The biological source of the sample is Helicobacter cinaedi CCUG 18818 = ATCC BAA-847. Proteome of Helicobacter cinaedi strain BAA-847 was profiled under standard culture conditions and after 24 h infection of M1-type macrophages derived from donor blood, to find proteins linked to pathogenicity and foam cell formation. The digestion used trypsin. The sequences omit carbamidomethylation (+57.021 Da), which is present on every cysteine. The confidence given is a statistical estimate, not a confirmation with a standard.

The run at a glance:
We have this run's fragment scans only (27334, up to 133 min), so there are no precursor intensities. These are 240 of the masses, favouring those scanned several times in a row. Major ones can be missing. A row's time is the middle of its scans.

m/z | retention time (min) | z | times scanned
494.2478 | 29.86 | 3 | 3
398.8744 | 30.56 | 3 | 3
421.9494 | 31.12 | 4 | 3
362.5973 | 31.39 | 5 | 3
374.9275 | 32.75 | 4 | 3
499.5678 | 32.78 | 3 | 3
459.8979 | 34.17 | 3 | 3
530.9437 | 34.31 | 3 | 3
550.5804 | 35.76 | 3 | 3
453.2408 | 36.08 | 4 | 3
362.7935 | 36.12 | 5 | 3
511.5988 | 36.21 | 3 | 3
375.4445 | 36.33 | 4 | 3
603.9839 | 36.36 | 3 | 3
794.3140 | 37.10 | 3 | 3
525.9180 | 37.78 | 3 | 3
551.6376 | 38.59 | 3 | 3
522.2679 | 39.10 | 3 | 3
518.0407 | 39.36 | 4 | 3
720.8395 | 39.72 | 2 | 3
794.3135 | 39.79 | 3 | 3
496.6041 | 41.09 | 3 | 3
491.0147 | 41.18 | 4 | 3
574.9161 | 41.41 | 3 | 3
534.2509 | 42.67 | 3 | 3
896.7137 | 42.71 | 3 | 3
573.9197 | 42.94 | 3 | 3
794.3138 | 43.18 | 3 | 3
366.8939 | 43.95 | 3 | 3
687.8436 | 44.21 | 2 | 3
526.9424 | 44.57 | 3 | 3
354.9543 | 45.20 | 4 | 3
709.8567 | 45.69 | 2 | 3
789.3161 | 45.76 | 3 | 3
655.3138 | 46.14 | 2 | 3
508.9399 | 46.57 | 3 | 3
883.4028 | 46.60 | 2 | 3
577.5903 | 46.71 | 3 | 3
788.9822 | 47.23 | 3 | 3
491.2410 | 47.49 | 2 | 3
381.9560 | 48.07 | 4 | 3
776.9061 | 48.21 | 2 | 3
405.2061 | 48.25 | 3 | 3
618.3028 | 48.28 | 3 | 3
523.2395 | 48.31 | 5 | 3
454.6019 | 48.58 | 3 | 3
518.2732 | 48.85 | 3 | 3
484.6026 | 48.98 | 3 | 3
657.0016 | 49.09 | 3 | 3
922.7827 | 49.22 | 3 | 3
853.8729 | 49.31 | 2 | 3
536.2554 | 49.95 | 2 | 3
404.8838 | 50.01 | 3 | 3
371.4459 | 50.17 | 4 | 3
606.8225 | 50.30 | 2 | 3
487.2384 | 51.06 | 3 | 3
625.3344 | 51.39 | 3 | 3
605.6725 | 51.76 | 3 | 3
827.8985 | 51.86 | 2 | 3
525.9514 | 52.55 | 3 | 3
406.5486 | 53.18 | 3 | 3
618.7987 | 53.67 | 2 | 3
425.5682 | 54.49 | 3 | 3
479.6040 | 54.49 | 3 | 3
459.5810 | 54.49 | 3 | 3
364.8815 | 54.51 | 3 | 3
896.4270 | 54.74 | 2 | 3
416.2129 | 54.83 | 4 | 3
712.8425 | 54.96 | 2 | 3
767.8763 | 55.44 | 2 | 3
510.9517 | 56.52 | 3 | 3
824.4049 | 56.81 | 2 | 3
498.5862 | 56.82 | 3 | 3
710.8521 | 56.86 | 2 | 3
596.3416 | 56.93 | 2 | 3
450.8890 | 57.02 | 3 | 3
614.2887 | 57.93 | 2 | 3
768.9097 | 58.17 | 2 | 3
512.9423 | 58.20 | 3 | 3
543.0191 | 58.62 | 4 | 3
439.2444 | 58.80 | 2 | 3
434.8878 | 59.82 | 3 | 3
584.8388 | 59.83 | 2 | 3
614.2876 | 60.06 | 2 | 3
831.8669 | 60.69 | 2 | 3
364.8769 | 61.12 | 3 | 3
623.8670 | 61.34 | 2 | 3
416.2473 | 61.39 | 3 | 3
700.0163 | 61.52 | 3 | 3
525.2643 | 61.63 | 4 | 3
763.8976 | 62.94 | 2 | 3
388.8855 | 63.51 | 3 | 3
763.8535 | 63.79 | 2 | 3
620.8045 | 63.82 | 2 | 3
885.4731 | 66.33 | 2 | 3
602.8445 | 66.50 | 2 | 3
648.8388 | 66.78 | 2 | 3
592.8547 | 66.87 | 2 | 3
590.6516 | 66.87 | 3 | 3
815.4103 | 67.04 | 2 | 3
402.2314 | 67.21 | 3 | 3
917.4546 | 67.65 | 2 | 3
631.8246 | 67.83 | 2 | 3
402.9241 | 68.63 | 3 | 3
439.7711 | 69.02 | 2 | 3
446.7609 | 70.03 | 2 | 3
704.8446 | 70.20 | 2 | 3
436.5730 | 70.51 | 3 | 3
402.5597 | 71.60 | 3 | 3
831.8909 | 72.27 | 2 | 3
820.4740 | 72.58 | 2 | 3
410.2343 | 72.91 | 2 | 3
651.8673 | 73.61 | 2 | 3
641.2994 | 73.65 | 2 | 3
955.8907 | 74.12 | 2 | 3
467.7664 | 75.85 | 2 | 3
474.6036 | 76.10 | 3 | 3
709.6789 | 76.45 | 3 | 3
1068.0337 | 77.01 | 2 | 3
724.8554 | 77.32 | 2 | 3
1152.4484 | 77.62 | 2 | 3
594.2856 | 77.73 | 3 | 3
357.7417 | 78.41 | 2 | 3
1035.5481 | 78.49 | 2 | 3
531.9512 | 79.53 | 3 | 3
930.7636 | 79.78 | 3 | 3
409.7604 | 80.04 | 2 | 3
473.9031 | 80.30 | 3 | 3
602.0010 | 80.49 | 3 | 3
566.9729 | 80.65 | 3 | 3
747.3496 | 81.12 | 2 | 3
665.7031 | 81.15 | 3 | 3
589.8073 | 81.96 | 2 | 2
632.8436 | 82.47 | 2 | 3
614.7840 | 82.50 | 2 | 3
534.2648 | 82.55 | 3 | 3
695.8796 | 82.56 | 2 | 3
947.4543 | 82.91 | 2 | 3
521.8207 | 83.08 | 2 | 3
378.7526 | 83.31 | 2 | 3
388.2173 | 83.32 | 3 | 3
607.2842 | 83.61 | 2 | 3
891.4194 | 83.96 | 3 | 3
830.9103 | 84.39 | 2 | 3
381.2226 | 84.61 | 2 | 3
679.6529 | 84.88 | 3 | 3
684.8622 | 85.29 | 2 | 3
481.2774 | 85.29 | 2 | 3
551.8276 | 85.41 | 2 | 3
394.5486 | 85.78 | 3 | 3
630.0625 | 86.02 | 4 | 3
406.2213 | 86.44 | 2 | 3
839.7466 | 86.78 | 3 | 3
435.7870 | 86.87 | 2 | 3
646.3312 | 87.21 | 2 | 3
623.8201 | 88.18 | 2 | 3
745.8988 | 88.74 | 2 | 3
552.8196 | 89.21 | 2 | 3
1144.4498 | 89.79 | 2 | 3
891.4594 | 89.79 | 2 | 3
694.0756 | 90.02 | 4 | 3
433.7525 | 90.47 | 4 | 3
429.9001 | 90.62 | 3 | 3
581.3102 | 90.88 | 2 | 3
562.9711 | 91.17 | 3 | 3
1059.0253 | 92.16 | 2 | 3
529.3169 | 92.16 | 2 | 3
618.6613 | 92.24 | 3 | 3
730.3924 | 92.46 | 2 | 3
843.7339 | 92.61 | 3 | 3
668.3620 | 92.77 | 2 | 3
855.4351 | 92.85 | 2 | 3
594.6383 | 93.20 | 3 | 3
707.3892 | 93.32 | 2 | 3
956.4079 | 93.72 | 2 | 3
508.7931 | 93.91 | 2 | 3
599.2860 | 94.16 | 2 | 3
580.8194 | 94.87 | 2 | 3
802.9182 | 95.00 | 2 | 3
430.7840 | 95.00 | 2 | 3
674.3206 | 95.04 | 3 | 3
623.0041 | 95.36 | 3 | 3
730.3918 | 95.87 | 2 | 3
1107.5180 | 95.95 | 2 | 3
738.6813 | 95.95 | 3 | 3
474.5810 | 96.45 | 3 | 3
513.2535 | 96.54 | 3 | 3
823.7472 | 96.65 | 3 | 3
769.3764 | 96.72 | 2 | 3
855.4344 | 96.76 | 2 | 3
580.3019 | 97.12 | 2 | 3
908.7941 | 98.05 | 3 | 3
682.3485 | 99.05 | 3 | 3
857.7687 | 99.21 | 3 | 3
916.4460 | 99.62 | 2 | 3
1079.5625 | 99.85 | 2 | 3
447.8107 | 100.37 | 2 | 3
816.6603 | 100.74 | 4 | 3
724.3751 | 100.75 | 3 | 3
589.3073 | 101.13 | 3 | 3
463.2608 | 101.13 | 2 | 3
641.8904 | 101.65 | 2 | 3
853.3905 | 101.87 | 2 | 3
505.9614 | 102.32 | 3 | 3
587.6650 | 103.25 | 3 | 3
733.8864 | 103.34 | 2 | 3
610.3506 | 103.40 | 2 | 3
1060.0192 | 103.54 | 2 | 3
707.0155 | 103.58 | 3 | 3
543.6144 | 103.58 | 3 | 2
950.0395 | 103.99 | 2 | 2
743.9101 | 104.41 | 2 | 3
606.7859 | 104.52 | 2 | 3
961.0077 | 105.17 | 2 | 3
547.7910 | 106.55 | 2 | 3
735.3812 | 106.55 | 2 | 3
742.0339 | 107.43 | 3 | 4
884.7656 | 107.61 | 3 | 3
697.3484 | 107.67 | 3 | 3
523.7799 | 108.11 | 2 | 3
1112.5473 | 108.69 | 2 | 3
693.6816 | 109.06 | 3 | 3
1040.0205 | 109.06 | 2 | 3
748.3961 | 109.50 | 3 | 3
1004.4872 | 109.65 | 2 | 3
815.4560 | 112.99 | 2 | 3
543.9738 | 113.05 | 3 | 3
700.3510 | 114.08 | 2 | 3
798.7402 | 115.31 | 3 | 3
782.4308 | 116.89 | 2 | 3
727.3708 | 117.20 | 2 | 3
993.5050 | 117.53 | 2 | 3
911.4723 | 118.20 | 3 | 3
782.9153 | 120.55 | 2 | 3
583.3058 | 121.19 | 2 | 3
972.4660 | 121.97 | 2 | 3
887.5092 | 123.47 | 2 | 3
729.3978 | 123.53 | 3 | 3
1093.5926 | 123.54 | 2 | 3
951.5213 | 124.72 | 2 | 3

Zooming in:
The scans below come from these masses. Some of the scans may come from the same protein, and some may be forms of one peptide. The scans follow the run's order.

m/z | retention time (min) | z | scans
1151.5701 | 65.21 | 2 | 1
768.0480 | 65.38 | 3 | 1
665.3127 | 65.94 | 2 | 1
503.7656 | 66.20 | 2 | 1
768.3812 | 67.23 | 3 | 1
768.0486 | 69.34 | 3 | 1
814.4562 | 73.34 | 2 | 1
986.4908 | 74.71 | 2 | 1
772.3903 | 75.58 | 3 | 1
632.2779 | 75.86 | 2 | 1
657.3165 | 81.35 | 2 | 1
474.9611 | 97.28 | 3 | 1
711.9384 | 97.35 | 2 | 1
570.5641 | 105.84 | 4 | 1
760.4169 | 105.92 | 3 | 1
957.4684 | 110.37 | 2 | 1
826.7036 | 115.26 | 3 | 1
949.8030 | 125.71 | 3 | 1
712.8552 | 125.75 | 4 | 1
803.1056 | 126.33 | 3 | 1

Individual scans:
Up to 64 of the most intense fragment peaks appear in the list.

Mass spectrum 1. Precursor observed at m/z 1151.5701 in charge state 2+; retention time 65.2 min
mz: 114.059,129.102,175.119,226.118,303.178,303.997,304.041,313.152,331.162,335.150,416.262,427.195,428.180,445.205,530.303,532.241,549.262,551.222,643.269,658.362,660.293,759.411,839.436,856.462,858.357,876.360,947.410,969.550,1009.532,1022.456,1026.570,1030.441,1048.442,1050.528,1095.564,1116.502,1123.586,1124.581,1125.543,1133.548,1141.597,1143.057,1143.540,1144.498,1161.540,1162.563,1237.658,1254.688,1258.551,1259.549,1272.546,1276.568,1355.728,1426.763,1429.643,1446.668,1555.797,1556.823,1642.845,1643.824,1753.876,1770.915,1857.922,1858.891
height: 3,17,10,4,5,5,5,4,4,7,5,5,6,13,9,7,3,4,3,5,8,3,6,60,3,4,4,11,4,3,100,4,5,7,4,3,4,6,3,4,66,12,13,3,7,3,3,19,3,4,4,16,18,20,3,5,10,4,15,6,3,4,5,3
Fragment matches: y1 (175.119); y2 (303.178); y3 (416.262); y4 (530.303); y5 (658.362); y6 (759.411); y7 (856.462); y8 (969.550); y9 (1026.570); y10 (1141.597); y11 (1254.688); y12 (1355.728); y13 (1426.763); y14 (1555.797); y15 (1642.845); y16 (1770.915); y17 (1857.922); y19^2 (1050.528); b3 (331.162); b4 (445.205); b5 (532.241); b6 (660.293); b8 (876.360); b9 (947.410); b10 (1048.442); b11 (1161.540); b12 (1276.568); b14 (1446.668); y7-NH3 (839.436); y9-NH3 (1009.532); y10-H2O (1123.586); y10-NH3 (1124.581); y11-NH3 (1237.658); y16-NH3 (1753.876); b3-H2O (313.152); b4-H2O (427.195); b4-NH3 (428.180); b6-NH3 (643.269); b8-H2O (858.357); b10-H2O (1030.441); b11-H2O (1143.540); b11-NH3 (1144.498); b12-H2O (1258.551); b12-NH3 (1259.549); b14-NH3 (1429.643); a11 (1133.548); p-NH3^2 (1143.057)
Best candidate: SDKNSQSEATLN[Deamidated]GLPTQNLQR
Confidence: 99%
Could also be: nothing close
From: Uncharacterized protein (HCBAA847_1925, A0AAI8MP10)

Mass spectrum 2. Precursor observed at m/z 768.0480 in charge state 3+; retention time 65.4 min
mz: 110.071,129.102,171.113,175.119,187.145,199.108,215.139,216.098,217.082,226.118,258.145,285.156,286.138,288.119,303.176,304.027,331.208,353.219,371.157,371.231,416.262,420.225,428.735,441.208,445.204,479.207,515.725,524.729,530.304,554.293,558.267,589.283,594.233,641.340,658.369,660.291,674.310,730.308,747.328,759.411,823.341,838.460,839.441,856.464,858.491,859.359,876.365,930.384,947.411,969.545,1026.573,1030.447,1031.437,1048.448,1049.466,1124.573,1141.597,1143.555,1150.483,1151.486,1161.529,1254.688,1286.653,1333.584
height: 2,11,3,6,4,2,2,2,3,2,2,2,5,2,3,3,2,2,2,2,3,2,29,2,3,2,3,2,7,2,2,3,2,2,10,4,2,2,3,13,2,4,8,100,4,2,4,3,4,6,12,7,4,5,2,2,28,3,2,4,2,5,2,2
Same neutral mass as scan 1, in a different charge state and at about the same time. Recurring here: that scan's y4, y5, y6, y7, y8, y9, y10 and y11.
Fragment matches: y1 (175.119); y2 (303.176); y3 (416.262); y4 (530.304); y5 (658.369); y6 (759.411); y7 (856.464); y7^2 (428.735); y8 (969.545); y9 (1026.573); y10 (1141.597); y11 (1254.688); b4 (445.204); b6 (660.291); b7 (747.328); b8 (876.365); b9 (947.411); b10 (1048.448); b10^2 (524.729); b11 (1161.529); b13 (1333.584); y5-NH3 (641.340); y7-H2O (838.460); y7-NH3 (839.441); y7-NH3^2 (420.225); y10-NH3 (1124.573); b7-NH3 (730.308); b9-NH3 (930.384); b10-H2O (1030.447); b10-NH3 (1031.437); b10-H2O^2 (515.725); int GL (171.113); int TL-CO (187.145); int PT (199.108); int TL (215.139); int SQ (216.098); int SE (217.082); int LN[Deamidated]G (286.138); int SEA (288.119); int PTQN (441.208); int PTQNL (554.293)
Best candidate: SDKNSQSEATLN[Deamidated]GLPTQNLQR
Confidence: 99%
Could also be: nothing close
From: Uncharacterized protein (HCBAA847_1925, A0AAI8MP10)

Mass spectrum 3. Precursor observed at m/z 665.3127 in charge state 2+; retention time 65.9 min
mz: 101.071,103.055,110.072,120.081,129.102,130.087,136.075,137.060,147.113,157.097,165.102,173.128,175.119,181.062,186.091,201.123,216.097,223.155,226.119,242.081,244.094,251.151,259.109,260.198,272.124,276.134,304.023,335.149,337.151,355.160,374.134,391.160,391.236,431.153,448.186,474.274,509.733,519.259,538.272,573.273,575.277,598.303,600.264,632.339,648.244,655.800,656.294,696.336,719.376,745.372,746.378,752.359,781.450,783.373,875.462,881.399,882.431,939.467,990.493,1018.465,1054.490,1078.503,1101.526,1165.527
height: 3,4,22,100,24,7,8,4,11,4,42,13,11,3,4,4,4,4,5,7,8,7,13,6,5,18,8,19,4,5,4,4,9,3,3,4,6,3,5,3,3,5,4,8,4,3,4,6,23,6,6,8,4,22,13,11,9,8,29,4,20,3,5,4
Fragment matches: y1 (147.113); y2 (260.198); y3 (391.236); y4 (538.272); y6 (696.336); y7 (783.373); y8 (882.431); y9 (939.467); y10 (1054.490); b2 (276.134); b3 (391.160); b4 (448.186); y1-H2O (129.102); y1-NH3 (130.087); y4-CH4SO (474.274); y6-CH4SO (632.339); y7-CH4SO (719.376); y9-CH4SO (875.462); y10-CH4SO (990.493); y11-NH3 (1165.527); b2-NH3 (259.109); b3-NH3 (374.134); b4-NH3 (431.153); int DGV (272.124); Imm-Q (101.071); Imm-F (120.081)
Best candidate: FQDGVSSAM[Oxidation]MLK
Confidence: 95%
Could also be: nothing close
From: Uncharacterized protein (HCBAA847_1925, A0AAI8MP10)

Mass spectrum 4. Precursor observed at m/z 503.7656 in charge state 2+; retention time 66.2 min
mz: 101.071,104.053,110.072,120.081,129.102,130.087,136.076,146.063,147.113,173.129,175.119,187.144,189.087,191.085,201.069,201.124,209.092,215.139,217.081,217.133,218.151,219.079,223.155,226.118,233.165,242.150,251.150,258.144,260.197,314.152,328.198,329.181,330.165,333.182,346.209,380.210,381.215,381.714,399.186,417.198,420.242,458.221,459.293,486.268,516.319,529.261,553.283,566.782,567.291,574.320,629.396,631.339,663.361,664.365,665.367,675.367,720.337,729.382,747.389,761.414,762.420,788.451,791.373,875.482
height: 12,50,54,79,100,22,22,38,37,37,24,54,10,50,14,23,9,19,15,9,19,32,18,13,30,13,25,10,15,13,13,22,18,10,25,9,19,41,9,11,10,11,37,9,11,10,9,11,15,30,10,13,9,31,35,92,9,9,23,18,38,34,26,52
Fragment matches: y1 (147.113); y2 (218.151); y3 (346.209); y4 (459.293); y5 (574.320); y6 (675.367); y7 (788.451); y8 (875.482); b2 (219.079); y1-H2O (129.102); y1-NH3 (130.087); y2-NH3 (201.124); y3-H2O (328.198); y3-NH3 (329.181); b2-H2O (201.069); b3-H2O (314.152); a2 (191.085); int ITD (330.165); int SITD (417.198); int TDLQ (458.221); Imm-Q (101.071); Imm-M (104.053)
Best candidate: MSITDLQAK
Confidence: 99%
Could also be: nothing close
From: 3-methyl-2-oxobutanoate hydroxymethyltransferase (panB, A0AAI8QHQ5)

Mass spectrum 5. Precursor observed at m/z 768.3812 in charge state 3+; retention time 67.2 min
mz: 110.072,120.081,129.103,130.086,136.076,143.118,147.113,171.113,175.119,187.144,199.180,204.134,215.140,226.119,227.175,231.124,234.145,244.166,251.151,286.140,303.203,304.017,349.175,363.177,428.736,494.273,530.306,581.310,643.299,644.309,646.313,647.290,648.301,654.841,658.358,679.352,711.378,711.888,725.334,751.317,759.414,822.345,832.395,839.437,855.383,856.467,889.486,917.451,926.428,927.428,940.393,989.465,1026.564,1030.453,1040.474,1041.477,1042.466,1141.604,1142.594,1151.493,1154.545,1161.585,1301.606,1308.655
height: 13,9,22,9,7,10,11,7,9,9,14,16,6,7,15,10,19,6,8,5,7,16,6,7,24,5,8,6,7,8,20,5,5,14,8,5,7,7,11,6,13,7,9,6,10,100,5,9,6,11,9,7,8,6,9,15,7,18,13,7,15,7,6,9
Fragment matches: y1 (175.119); y4 (530.306); y5 (658.358); y6 (759.414); y7 (856.467); y7^2 (428.736); y9 (1026.564); y10 (1141.604); y7-NH3 (839.437); b10-H2O (1030.453); int LN[Deamidated]G (286.140)
Best candidate: SDKNSQSEATLN[Deamidated]GLPTQNLQR at M+1
Confidence: 90%
Could also be: nothing close
From: Uncharacterized protein (HCBAA847_1925, A0AAI8MP10)

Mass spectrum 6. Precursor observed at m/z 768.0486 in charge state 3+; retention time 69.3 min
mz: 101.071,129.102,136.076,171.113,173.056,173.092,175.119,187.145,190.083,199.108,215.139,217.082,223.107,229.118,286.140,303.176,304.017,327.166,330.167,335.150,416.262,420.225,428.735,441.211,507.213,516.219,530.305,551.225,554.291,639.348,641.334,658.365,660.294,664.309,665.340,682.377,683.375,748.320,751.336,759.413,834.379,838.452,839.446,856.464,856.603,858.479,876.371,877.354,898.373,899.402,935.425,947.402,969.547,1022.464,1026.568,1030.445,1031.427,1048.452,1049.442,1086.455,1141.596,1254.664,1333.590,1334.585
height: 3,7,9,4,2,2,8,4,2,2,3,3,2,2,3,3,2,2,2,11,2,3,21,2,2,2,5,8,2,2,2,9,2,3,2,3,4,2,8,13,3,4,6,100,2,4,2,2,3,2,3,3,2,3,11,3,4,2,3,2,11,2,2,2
Same neutral mass as scan 1, at another charge, but 4 min later. Recurring here: that scan's y3, y4, y5, y6, y7, y8, y9 and y10.
Fragment matches: y1 (175.119); y2 (303.176); y3 (416.262); y4 (530.305); y5 (658.365); y6 (759.413); y7 (856.464); y7^2 (428.735); y8 (969.547); y9 (1026.568); y10 (1141.596); b4^2 (223.107); b6 (660.294); b8 (876.371); b9 (947.402); b10 (1048.452); b13 (1333.590); y5-NH3 (641.334); y7-H2O (838.452); y7-NH3^2 (420.225); b10-H2O (1030.445); b10-NH3 (1031.427); b10-NH3^2 (516.219); b18-NH3^2 (935.425); int GL (171.113); int N[Deamidated]G (173.056); int AT (173.092); int TL-CO (187.145); int PT (199.108); int TL (215.139); int SE (217.082); int LN[Deamidated] (229.118); int LN[Deamidated]G (286.140); int PTQ (327.166); int TLN[Deamidated] (330.167); int PTQN (441.211); int PTQNL (554.291); Imm-Q (101.071); b13 iso1 (1334.585)
Best candidate: SDKNSQSEATLN[Deamidated]GLPTQNLQR
Confidence: 99%
Could also be: nothing close
From: Uncharacterized protein (HCBAA847_1925, A0AAI8MP10)

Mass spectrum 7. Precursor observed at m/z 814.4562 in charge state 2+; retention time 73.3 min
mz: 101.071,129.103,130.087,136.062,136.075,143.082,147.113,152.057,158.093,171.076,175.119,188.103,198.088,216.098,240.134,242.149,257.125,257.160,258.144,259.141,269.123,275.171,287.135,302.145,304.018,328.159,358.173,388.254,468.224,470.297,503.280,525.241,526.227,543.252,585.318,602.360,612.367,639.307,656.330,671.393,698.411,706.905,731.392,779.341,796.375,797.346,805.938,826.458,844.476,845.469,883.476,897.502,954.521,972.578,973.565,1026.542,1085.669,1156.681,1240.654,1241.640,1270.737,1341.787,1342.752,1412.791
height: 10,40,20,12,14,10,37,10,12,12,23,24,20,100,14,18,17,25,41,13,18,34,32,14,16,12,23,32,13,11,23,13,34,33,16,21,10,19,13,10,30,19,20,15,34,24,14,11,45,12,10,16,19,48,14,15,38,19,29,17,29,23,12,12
Fragment matches: y1 (147.113); y2 (275.171); y3 (388.254); y4 (503.280); y5 (602.360); y6 (731.392); y7 (844.476); y8 (972.578); y9 (1085.669); y10 (1156.681); y11 (1270.737); y12 (1341.787); y12^2 (671.393); y13 (1412.791); y13^2 (706.905); b2 (216.098); b3 (287.135); b4 (358.173); b6 (543.252); b7 (656.330); b9 (897.502); b10 (1026.542); b12 (1240.654); y1-H2O (129.103); y1-NH3 (130.087); y2-H2O (257.160); y2-NH3 (258.144); y5-NH3 (585.318); y7-H2O (826.458); b2-H2O (198.088); b3-H2O (269.123); b6-H2O (525.241); b6-NH3 (526.227); b7-NH3 (639.307); a2 (188.103); a3 (259.141); p-NH3^2 (805.938); int AA (143.082); int IQ (242.149); int AAN (257.125); int AANA (328.159); int KLEV (470.297); Imm-Q (101.071)
Best candidate: NTAANAIKLEVDIQK
Confidence: 99%
Could also be: nothing close
From: 3-methyl-2-oxobutanoate hydroxymethyltransferase (panB, A0AAI8QHQ5)

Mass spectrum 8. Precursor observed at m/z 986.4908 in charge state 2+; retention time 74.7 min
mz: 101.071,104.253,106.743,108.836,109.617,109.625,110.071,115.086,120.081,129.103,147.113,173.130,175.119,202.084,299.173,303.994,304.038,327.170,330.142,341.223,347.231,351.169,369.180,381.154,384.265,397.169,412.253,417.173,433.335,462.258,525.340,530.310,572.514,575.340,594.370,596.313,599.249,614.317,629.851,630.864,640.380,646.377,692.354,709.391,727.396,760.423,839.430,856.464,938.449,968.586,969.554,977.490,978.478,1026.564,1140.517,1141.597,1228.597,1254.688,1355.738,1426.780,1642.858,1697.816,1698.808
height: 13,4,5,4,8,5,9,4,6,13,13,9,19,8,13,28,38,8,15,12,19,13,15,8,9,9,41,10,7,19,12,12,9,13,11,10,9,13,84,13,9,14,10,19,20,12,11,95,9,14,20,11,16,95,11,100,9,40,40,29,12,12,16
Relative to scan 2, this peptide measures about 330.16 Da lighter. Recurring here: scan 2's y1, y4, y7, y8, y9, y10 and y11. Shifted by that mass: scan 2's b6 to 330.142 (b3 here), b7 to 417.173 (b4 here).
Fragment matches: y1 (175.119); y4 (530.310); y7 (856.464); y8 (969.554); y9 (1026.564); y10 (1141.597); y11 (1254.688); y12 (1355.738); y13 (1426.780); y15 (1642.858); b2 (202.084); b3 (330.142); b4 (417.173); y7-NH3 (839.430); b6-H2O (599.249); p-H2O^2 (977.490); int PTQ (327.170); Imm-Q (101.071)
Best candidate: NSQSEATLN[Deamidated]GLPTQNLQR
Confidence: 99%
Could also be: nothing close
From: Uncharacterized protein (HCBAA847_1925, A0AAI8MP10)

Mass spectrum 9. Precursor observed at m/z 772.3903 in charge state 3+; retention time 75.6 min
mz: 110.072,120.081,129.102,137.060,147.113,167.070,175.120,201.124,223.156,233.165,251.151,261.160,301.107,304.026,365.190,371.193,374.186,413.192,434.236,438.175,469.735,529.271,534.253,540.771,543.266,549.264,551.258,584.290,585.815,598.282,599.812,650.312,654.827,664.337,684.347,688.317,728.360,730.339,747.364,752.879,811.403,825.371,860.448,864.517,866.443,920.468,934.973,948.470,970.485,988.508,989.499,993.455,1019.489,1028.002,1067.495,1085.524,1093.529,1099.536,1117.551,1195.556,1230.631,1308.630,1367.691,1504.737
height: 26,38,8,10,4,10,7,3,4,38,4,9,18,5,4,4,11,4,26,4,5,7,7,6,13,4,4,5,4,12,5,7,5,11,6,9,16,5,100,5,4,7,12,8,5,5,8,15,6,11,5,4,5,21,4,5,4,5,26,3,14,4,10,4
Fragment matches: nothing assigned
Best candidate: no reliable match

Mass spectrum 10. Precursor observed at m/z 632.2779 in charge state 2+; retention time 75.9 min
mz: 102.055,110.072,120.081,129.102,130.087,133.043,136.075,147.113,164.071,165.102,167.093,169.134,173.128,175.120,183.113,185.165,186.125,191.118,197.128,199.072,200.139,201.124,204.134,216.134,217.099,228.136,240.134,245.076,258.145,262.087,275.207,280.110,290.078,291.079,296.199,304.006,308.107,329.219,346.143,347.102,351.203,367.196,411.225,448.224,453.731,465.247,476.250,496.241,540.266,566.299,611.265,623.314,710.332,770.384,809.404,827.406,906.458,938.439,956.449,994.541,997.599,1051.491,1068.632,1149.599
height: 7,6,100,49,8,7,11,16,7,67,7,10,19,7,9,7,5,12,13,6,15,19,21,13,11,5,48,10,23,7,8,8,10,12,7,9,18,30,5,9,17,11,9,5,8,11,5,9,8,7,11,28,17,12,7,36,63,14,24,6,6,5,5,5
Fragment matches: y1 (147.113); y2 (204.134); y3 (351.203); y4 (465.247); y5 (566.299); y6 (623.314); y7 (770.384); y8 (827.406); y9 (956.449); b2 (308.107); y1-H2O (129.102); y1-NH3 (130.087); y2-H2O (186.125); y4-NH3 (448.224); y9-H2O (938.439); a2 (280.110); int CEG (347.102); Imm-E (102.055); Imm-F (120.081); Imm-C(cam) (133.043)
Best candidate: FCEGFGTNFGK
Confidence: 99%
Could also be: nothing close
From: YihY family protein (rbn, A0AAI8MMA4)
Probable second peptide in the scan: ISGVPVVDEYGK (2+), giving b2 (201.124); b3 (258.145); y3 (367.196); y4 (496.241); y5 (611.265); y6 (710.332); y7 (809.404); y8 (906.458)

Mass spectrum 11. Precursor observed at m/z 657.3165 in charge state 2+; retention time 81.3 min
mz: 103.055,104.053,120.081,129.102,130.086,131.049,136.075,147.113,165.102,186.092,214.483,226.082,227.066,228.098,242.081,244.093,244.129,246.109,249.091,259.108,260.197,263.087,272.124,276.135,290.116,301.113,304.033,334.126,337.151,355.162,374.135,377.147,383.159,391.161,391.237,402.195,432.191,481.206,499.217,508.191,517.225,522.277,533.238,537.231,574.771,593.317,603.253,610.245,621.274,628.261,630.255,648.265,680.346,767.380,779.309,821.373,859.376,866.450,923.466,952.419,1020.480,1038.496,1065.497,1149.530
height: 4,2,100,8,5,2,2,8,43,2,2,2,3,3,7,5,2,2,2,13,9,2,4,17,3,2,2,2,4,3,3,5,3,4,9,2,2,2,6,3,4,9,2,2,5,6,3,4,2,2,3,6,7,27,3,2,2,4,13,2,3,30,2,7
Compared with scan 3, this peptide measures about 15.99 Da lighter. Shared peaks include scan 3's b2, b3, y1, y2 and y3. Moved by the same mass: scan 3's y4 to 522.277, y6 to 680.346, y7 to 767.380, y8 to 866.450, y9 to 923.466.
Fragment matches: y1 (147.113); y2 (260.197); y3 (391.237); y4 (522.277); y5 (593.317); y6 (680.346); y7 (767.380); y8 (866.450); y9 (923.466); y10 (1038.496); b2 (276.135); b3 (391.161); y1-H2O (129.102); y1-NH3 (130.086); y10-H2O (1020.480); y11-NH3 (1149.530); y11-H2O^2 (574.771); b2-NH3 (259.108); b3-NH3 (374.135); int SSA-H2O (228.098); int QD (244.093); int GVS (244.129); int SSA (246.109); int MM (263.087); int DGV (272.124); int SAM (290.116); int QDG (301.113); int AMM (334.126); int SSAM (377.147); Imm-M (104.053); Imm-F (120.081)
Best candidate: FQDGVSSAMMLK
Confidence: 99%
Could also be: nothing close
From: Uncharacterized protein (HCBAA847_1925, A0AAI8MP10)

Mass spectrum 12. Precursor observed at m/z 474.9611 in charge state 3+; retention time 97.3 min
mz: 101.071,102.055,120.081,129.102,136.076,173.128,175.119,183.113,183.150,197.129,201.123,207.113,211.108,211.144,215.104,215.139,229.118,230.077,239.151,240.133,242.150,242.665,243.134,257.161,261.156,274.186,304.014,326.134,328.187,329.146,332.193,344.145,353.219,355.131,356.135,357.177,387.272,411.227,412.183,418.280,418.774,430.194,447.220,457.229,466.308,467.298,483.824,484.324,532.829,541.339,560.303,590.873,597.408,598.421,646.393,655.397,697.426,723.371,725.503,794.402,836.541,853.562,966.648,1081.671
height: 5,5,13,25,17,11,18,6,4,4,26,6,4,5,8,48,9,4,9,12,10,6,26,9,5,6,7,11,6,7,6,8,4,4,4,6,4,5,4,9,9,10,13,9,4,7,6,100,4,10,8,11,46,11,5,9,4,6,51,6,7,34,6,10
Fragment matches: y1 (175.119); y2 (274.186); y3 (387.272); y4 (484.324); y4^2 (242.665); y5 (597.408); y6 (725.503); y7 (853.562); y8 (966.648); y8^2 (483.824); y9 (1081.671); y9^2 (541.339); y10^2 (590.873); y11^2 (655.397); b2 (243.134); b4 (457.229); y2-NH3 (257.161); y4-NH3 (467.298); y7-NH3 (836.541); y7-NH3^2 (418.774); y9-NH3^2 (532.829); y11-H2O^2 (646.393); a2 (215.139); int LP-CO (183.150); int EV-H2O (211.108); int LP (211.144); int VD (215.104); int EV (229.118); int IQ (242.150); int EVD-H2O (326.134); int VDI (328.187); int EVD (344.145); int DIQ (357.177); Imm-Q (101.071); Imm-E (102.055)
Best candidate: LEVDIQKLPIVR
Confidence: 99%
Could also be: nothing close
From: 3-methyl-2-oxobutanoate hydroxymethyltransferase (panB, A0AAI8QHQ5)
Probable second peptide in the scan: TVNDVVAYIDANK (3+), giving b2 (201.123); y2 (261.156); y3 (332.193); b4 (430.194); y4 (447.220); y5 (560.303); y6 (723.371); y7 (794.402)

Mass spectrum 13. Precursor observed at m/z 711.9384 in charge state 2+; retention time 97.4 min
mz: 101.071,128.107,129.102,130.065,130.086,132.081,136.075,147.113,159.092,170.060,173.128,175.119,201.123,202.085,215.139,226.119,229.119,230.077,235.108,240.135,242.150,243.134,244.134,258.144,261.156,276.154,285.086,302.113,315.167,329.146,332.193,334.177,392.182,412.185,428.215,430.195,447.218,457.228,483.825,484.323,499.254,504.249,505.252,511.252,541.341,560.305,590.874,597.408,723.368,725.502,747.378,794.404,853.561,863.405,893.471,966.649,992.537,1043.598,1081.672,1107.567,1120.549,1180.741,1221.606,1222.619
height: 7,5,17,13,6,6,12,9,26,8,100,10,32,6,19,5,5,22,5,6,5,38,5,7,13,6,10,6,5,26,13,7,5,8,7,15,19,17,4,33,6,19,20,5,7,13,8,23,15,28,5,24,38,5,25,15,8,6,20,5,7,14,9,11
Same neutral mass as scan 12, in a different charge state and at about the same time. Shared peaks include scan 12's y5, y6, y7, y8, y8^2, y9, y9^2 and y10^2.
Fragment matches: y1 (175.119); y4 (484.323); y5 (597.408); y6 (725.502); y7 (853.561); y8 (966.649); y8^2 (483.825); y9 (1081.672); y9^2 (541.341); y10 (1180.741); y10^2 (590.874); b2 (243.134); b4 (457.228); a2 (215.139); Imm-Q (101.071)
Best candidate: LEVDIQKLPIVR
Confidence: 99%
Could also be: nothing close
From: 3-methyl-2-oxobutanoate hydroxymethyltransferase (panB, A0AAI8QHQ5)
Probable second peptide in the scan: TVNDVVAYIDANK (2+), giving y1 (147.113); b2 (201.123); y2 (261.156); b3 (315.167); y3 (332.193); b4 (430.195); y4 (447.218); y5 (560.305); y6 (723.368); y7 (794.404); y8 (893.471); y9 (992.537); y10 (1107.567); y11 (1221.606)

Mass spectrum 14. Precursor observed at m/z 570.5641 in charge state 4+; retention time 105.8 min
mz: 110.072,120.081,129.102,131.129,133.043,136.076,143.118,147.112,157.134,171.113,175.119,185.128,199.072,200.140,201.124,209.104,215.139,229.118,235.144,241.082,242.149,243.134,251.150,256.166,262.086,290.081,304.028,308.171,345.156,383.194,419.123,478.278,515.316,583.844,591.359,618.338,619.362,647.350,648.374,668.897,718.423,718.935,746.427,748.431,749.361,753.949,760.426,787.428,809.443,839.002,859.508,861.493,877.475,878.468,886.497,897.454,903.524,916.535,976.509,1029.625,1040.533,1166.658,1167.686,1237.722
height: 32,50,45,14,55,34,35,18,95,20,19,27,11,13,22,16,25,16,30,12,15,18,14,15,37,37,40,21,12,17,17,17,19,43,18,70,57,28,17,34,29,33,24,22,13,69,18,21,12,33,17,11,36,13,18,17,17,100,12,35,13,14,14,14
Fragment matches: y1 (175.119); y5 (618.338); y6 (746.427); y7 (859.508); y8 (916.535); y9 (1029.625); y9^2 (515.316); y10^2 (583.844); y11 (1237.722); y11^2 (619.362); y12^2 (668.897); y13^2 (718.423); y14^2 (753.949); y16^2 (839.002); y17^2 (903.524); b2 (185.128); b3 (345.156); a2 (157.134); int GI-CO (143.118); int GI (171.113); int AH (209.104); int GIA (242.149); int HI (251.150); int CE-CO (262.086); int CE (290.081); int VAH (308.171); int CEE (419.123); Imm-H (110.072); Imm-F (120.081); Imm-C(cam) (133.043)
Best candidate: ALCEEGIAVVAHIGLKPQFAR
Confidence: 99%
Could also be: nothing close
From: 3-methyl-2-oxobutanoate hydroxymethyltransferase (panB, A0AAI8QHQ5)

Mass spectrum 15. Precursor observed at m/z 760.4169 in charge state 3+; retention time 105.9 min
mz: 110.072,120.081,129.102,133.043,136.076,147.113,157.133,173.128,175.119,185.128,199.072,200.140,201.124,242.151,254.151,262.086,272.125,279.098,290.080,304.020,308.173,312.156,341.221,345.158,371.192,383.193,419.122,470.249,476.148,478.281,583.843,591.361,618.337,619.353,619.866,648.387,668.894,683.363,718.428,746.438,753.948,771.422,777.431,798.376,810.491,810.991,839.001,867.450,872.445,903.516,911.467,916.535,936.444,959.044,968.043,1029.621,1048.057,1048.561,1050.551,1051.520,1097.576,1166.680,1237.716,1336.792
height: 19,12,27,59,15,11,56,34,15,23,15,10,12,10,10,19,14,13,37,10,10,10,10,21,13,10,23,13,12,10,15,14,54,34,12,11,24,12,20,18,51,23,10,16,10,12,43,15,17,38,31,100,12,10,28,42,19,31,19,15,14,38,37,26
The same neutral mass as scan 14, in a different charge state and at about the same time. Shared peaks include scan 14's y9, y10^2, y11, y12^2, y13^2, y14^2, y16^2 and y17^2.
Fragment matches: y1 (175.119); y5 (618.337); y8 (916.535); y9 (1029.621); y10 (1166.680); y10^2 (583.843); y11 (1237.716); y12 (1336.792); y12^2 (668.894); y13^2 (718.428); y14^2 (753.948); y15^2 (810.491); y16^2 (839.001); y17^2 (903.516); y18^2 (968.043); y19^2 (1048.057); b2 (185.128); b3 (345.158); y18-H2O^2 (959.044); a2 (157.133); int GIA (242.151); int CE-CO (262.086); int CE (290.080); int VAH (308.173); int GIAV (341.221); int EGIA (371.192); int CEE (419.122); int CEEG (476.148); Imm-H (110.072); Imm-F (120.081); Imm-C(cam) (133.043); y15^2 iso1 (810.991); y19^2 iso1 (1048.561)
Best candidate: ALCEEGIAVVAHIGLKPQFAR
Confidence: 99%
Could also be: nothing close
From: 3-methyl-2-oxobutanoate hydroxymethyltransferase (panB, A0AAI8QHQ5)

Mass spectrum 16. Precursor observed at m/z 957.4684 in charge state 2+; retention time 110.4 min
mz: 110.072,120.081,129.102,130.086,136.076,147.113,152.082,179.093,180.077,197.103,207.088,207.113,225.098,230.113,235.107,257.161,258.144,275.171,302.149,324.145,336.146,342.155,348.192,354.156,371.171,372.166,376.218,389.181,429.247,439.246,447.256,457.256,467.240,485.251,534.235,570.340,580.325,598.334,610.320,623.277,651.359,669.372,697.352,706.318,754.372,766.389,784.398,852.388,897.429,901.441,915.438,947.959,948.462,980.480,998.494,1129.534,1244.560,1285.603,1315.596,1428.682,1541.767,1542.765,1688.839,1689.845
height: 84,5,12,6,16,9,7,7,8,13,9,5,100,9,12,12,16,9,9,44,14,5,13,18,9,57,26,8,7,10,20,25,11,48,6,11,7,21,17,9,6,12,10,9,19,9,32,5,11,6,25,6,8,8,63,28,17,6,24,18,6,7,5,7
Fragment matches: y1 (147.113); y2 (275.171); y3 (376.218); y4 (447.256); y5 (610.320); y6 (697.352); y7 (754.372); y8 (901.441); y9 (998.494); y10 (1129.534); y11 (1244.560); y12 (1315.596); y13 (1428.682); y14 (1541.767); y15 (1688.839); b2 (225.098); b3 (372.166); b4 (485.251); b5 (598.334); b6 (669.372); b7 (784.398); b8 (915.438); y1-H2O (129.102); y1-NH3 (130.086); y2-H2O (257.161); y2-NH3 (258.144); y4-H2O (429.247); y9-H2O (980.480); b2-H2O (207.088); b3-H2O (354.156); b4-H2O (467.240); b5-H2O (580.325); b6-H2O (651.359); b7-H2O (766.389); b8-H2O (897.429); b12-H2O (1285.603); a2 (197.103); a4 (457.256); a5 (570.340); p-H2O^2 (947.959); p-NH3^2 (948.462); int SF-CO (207.113); int TQ (230.113); int SF (235.107); int PFG (302.149); int SFI (348.192); int PFGS (389.181); int PFGSYA (623.277); Imm-H (110.072); Imm-F (120.081); Imm-Y (136.076); y14 iso1 (1542.765); y15 iso1 (1689.845)
Best candidate: HSFILADMPFGSYATQK at M+1
Confidence: 99%
Could also be: nothing close
From: 3-methyl-2-oxobutanoate hydroxymethyltransferase (panB, A0AAI8QHQ5)

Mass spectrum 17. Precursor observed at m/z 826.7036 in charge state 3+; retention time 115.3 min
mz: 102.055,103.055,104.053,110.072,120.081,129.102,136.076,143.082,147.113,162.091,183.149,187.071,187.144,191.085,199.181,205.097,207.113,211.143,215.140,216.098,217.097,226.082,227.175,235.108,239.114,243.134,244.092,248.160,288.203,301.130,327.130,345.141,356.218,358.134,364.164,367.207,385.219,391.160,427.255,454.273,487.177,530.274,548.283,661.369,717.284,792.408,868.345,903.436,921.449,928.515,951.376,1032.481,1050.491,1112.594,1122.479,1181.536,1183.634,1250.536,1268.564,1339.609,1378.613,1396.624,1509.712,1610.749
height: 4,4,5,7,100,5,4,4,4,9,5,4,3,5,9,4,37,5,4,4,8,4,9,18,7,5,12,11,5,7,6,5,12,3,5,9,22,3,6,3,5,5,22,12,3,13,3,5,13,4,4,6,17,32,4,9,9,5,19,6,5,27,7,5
Fragment matches: y1 (147.113); y2 (248.160); y3 (385.219); y4 (548.283); y5 (661.369); y6 (792.408); y7 (921.449); y8 (1050.491); y9 (1181.536); y10 (1268.564); y11 (1339.609); y12 (1396.624); y13 (1509.712); y14 (1610.749); b2 (235.108); b8 (868.345); y1-H2O (129.102); y3-H2O (367.207); y4-H2O (530.274); y7-H2O (903.436); y8-H2O (1032.481); y12-H2O (1378.613); b2-H2O (217.097); b3-H2O (364.164); b9-H2O (951.376); a2 (207.113); int GE (187.071); int TL-CO (187.144); int FG (205.097); int TL (215.140); int GAS (216.098); int EN-H2O (226.082); int HT (239.114); int EN (244.092); int YH (301.130); int NET-H2O (327.130); int NET (345.141); int GGEN (358.134); int FGGE (391.160); Imm-E (102.055); Imm-M (104.053); Imm-H (110.072); Imm-F (120.081); Imm-Y (136.076)
Best candidate: FSFGGENETLGASMEEMLYHTK
Confidence: 99%
Could also be: nothing close
From: 3-methyl-2-oxobutanoate hydroxymethyltransferase (panB, A0AAI8QHQ5)
Probable second peptide in the scan: LIEIAPSPLISDDLR (2+), giving b2 (227.175); y2 (288.203); b3 (356.218); y8 (928.515); y10 (1112.594); y11 (1183.634)

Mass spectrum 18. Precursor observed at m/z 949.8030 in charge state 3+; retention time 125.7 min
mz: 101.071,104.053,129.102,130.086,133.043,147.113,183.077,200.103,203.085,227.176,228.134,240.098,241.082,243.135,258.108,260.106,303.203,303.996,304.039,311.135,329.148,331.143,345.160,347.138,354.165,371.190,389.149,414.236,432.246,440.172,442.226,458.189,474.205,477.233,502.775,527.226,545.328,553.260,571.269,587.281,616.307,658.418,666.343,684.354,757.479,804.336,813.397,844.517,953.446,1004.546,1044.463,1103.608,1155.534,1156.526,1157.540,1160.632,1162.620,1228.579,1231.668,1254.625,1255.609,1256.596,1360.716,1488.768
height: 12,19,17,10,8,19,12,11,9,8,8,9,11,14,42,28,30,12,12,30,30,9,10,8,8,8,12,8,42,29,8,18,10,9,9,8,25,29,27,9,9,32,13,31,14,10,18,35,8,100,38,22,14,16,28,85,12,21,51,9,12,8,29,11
Fragment matches: y1 (147.113); y3 (303.203); y4 (432.246); y5 (545.328); y6 (658.418); y7 (757.479); y8 (844.517); y9 (1004.546); y9^2 (502.775); y10 (1103.608); y11 (1160.632); y12 (1231.668); y13 (1360.716); y14 (1488.768); b3 (329.148); b4 (458.189); b5 (571.269); b6 (684.354); b7 (813.397); b9 (1044.463); b10 (1157.540); b11 (1228.579); y1-H2O (129.102); y1-NH3 (130.086); y4-H2O (414.236); b2-H2O (183.077); b3-H2O (311.135); b4-H2O (440.172); b5-H2O (553.260); b6-H2O (666.343); int AQ (200.103); int AM (203.085); int LL (227.176); int AGV (228.134); int QE-H2O (240.098); int EL (243.135); int QE (258.108); int MQ (260.106); int AMQ (331.143); int CAL (345.160); int VCS (347.138); int QEL (371.190); int MQE (389.149); int AQEL (442.226); int LECA (474.205); Imm-Q (101.071); Imm-M (104.053); Imm-C(cam) (133.043)
Best candidate: EAQELLECALAMQEAGVCSVLIEGVK
Confidence: 98%
Could also be: nothing close
From: 3-methyl-2-oxobutanoate hydroxymethyltransferase (panB, A0AAI8QHQ5)

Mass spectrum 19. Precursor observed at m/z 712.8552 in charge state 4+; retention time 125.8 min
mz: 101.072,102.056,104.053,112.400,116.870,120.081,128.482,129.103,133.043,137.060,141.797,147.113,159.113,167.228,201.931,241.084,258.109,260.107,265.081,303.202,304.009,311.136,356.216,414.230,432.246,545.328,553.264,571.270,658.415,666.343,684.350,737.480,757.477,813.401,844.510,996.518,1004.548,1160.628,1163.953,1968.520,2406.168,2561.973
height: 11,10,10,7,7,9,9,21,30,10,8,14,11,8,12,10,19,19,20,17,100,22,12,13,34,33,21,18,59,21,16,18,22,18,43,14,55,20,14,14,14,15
Fragment matches: y1 (147.113); y3 (303.202); y4 (432.246); y5 (545.328); y6 (658.415); y7 (757.477); y8 (844.510); y9 (1004.548); y11 (1160.628); b5 (571.270); b6 (684.350); b7 (813.401); y1-H2O (129.103); y4-H2O (414.230); b3-H2O (311.136); b5-H2O (553.264); b6-H2O (666.343); a1 (102.056); int QE (258.109); int MQ (260.107); int ELL (356.216); Imm-Q (101.072); Imm-M (104.053); Imm-C(cam) (133.043)
Best candidate: EAQELLECALAMQEAGVCSVLIEGVK at M+1
Confidence: 90%
Could also be: nothing close
From: 3-methyl-2-oxobutanoate hydroxymethyltransferase (panB, A0AAI8QHQ5)

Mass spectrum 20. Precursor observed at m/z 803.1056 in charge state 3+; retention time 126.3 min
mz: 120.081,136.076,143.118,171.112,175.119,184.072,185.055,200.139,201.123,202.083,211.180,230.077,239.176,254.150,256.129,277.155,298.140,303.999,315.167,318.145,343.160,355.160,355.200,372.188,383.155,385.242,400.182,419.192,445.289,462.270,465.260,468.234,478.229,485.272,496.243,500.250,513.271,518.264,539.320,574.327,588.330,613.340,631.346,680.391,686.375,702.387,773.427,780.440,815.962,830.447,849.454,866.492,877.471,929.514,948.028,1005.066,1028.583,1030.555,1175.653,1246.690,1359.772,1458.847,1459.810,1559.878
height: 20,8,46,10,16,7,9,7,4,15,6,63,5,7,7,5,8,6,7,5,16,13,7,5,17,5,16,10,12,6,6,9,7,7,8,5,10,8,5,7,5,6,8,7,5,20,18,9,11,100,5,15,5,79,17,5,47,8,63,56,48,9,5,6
Fragment matches: y1 (175.119); y4 (445.289); y5 (574.327); y6 (702.387); y7 (773.427); y8 (830.447); y9 (929.514); y9^2 (465.260); y10 (1028.583); y11 (1175.653); y11^2 (588.330); y12 (1246.690); y13 (1359.772); y13^2 (680.391); y14 (1458.847); y15 (1559.878); y15^2 (780.440); y16^2 (815.962); y17^2 (866.492); y18^2 (948.028); b2 (171.112); b14-H2O (1459.810); a2 (143.118); int AK (200.139); int TV (201.123); int IY (277.155); int ATVL (385.242); int AQEA (400.182); Imm-F (120.081); Imm-Y (136.076)
Best candidate: GLNNIYTATVLAFVVGAQEAAKR at M+1
Confidence: 90%
Could also be: nothing close

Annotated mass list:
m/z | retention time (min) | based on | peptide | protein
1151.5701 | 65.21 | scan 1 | SDKNSQSEATLN[Deamidated]GLPTQNLQR | Uncharacterized protein (A0AAI8MP10)
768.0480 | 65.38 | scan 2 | SDKNSQSEATLN[Deamidated]GLPTQNLQR | Uncharacterized protein (A0AAI8MP10)
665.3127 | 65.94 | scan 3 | FQDGVSSAM[Oxidation]MLK | Uncharacterized protein (A0AAI8MP10)
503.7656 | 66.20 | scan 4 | MSITDLQAK | panB
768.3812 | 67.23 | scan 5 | SDKNSQSEATLN[Deamidated]GLPTQNLQR at M+1 | Uncharacterized protein (A0AAI8MP10)
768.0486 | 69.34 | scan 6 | SDKNSQSEATLN[Deamidated]GLPTQNLQR | Uncharacterized protein (A0AAI8MP10)
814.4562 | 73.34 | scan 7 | NTAANAIKLEVDIQK | panB
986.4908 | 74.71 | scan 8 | NSQSEATLN[Deamidated]GLPTQNLQR | Uncharacterized protein (A0AAI8MP10)
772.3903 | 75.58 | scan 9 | not assigned | -
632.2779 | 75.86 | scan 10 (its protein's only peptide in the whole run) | FCEGFGTNFGK | rbn (rests on one peptide)
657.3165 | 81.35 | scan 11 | FQDGVSSAMMLK | Uncharacterized protein (A0AAI8MP10)
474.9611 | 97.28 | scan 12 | LEVDIQKLPIVR | panB
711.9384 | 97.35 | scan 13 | LEVDIQKLPIVR | panB
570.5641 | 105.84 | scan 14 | ALCEEGIAVVAHIGLKPQFAR | panB
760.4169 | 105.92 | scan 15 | ALCEEGIAVVAHIGLKPQFAR | panB
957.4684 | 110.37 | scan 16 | HSFILADMPFGSYATQK at M+1 | panB
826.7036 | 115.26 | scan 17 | FSFGGENETLGASMEEMLYHTK | panB
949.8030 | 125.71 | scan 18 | EAQELLECALAMQEAGVCSVLIEGVK | panB
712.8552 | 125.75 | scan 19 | EAQELLECALAMQEAGVCSVLIEGVK at M+1 | panB
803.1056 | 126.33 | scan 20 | GLNNIYTATVLAFVVGAQEAAKR at M+1 | -

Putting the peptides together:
- Scans 1, 2, 3, 5, 6, 8 and 11: 3 peptides of Uncharacterized protein (HCBAA847_1925, A0AAI8MP10). These scans cover residues 2-34 of its 81 residues.
- Scans 4, 7, 12, 13, 14, 15, 16, 17, 18 and 19: 7 peptides of 3-methyl-2-oxobutanoate hydroxymethyltransferase (panB, A0AAI8QHQ5). These scans cover residues 6-14, 49-70, 78-94, 106-146 and 160-185 of its 264 residues.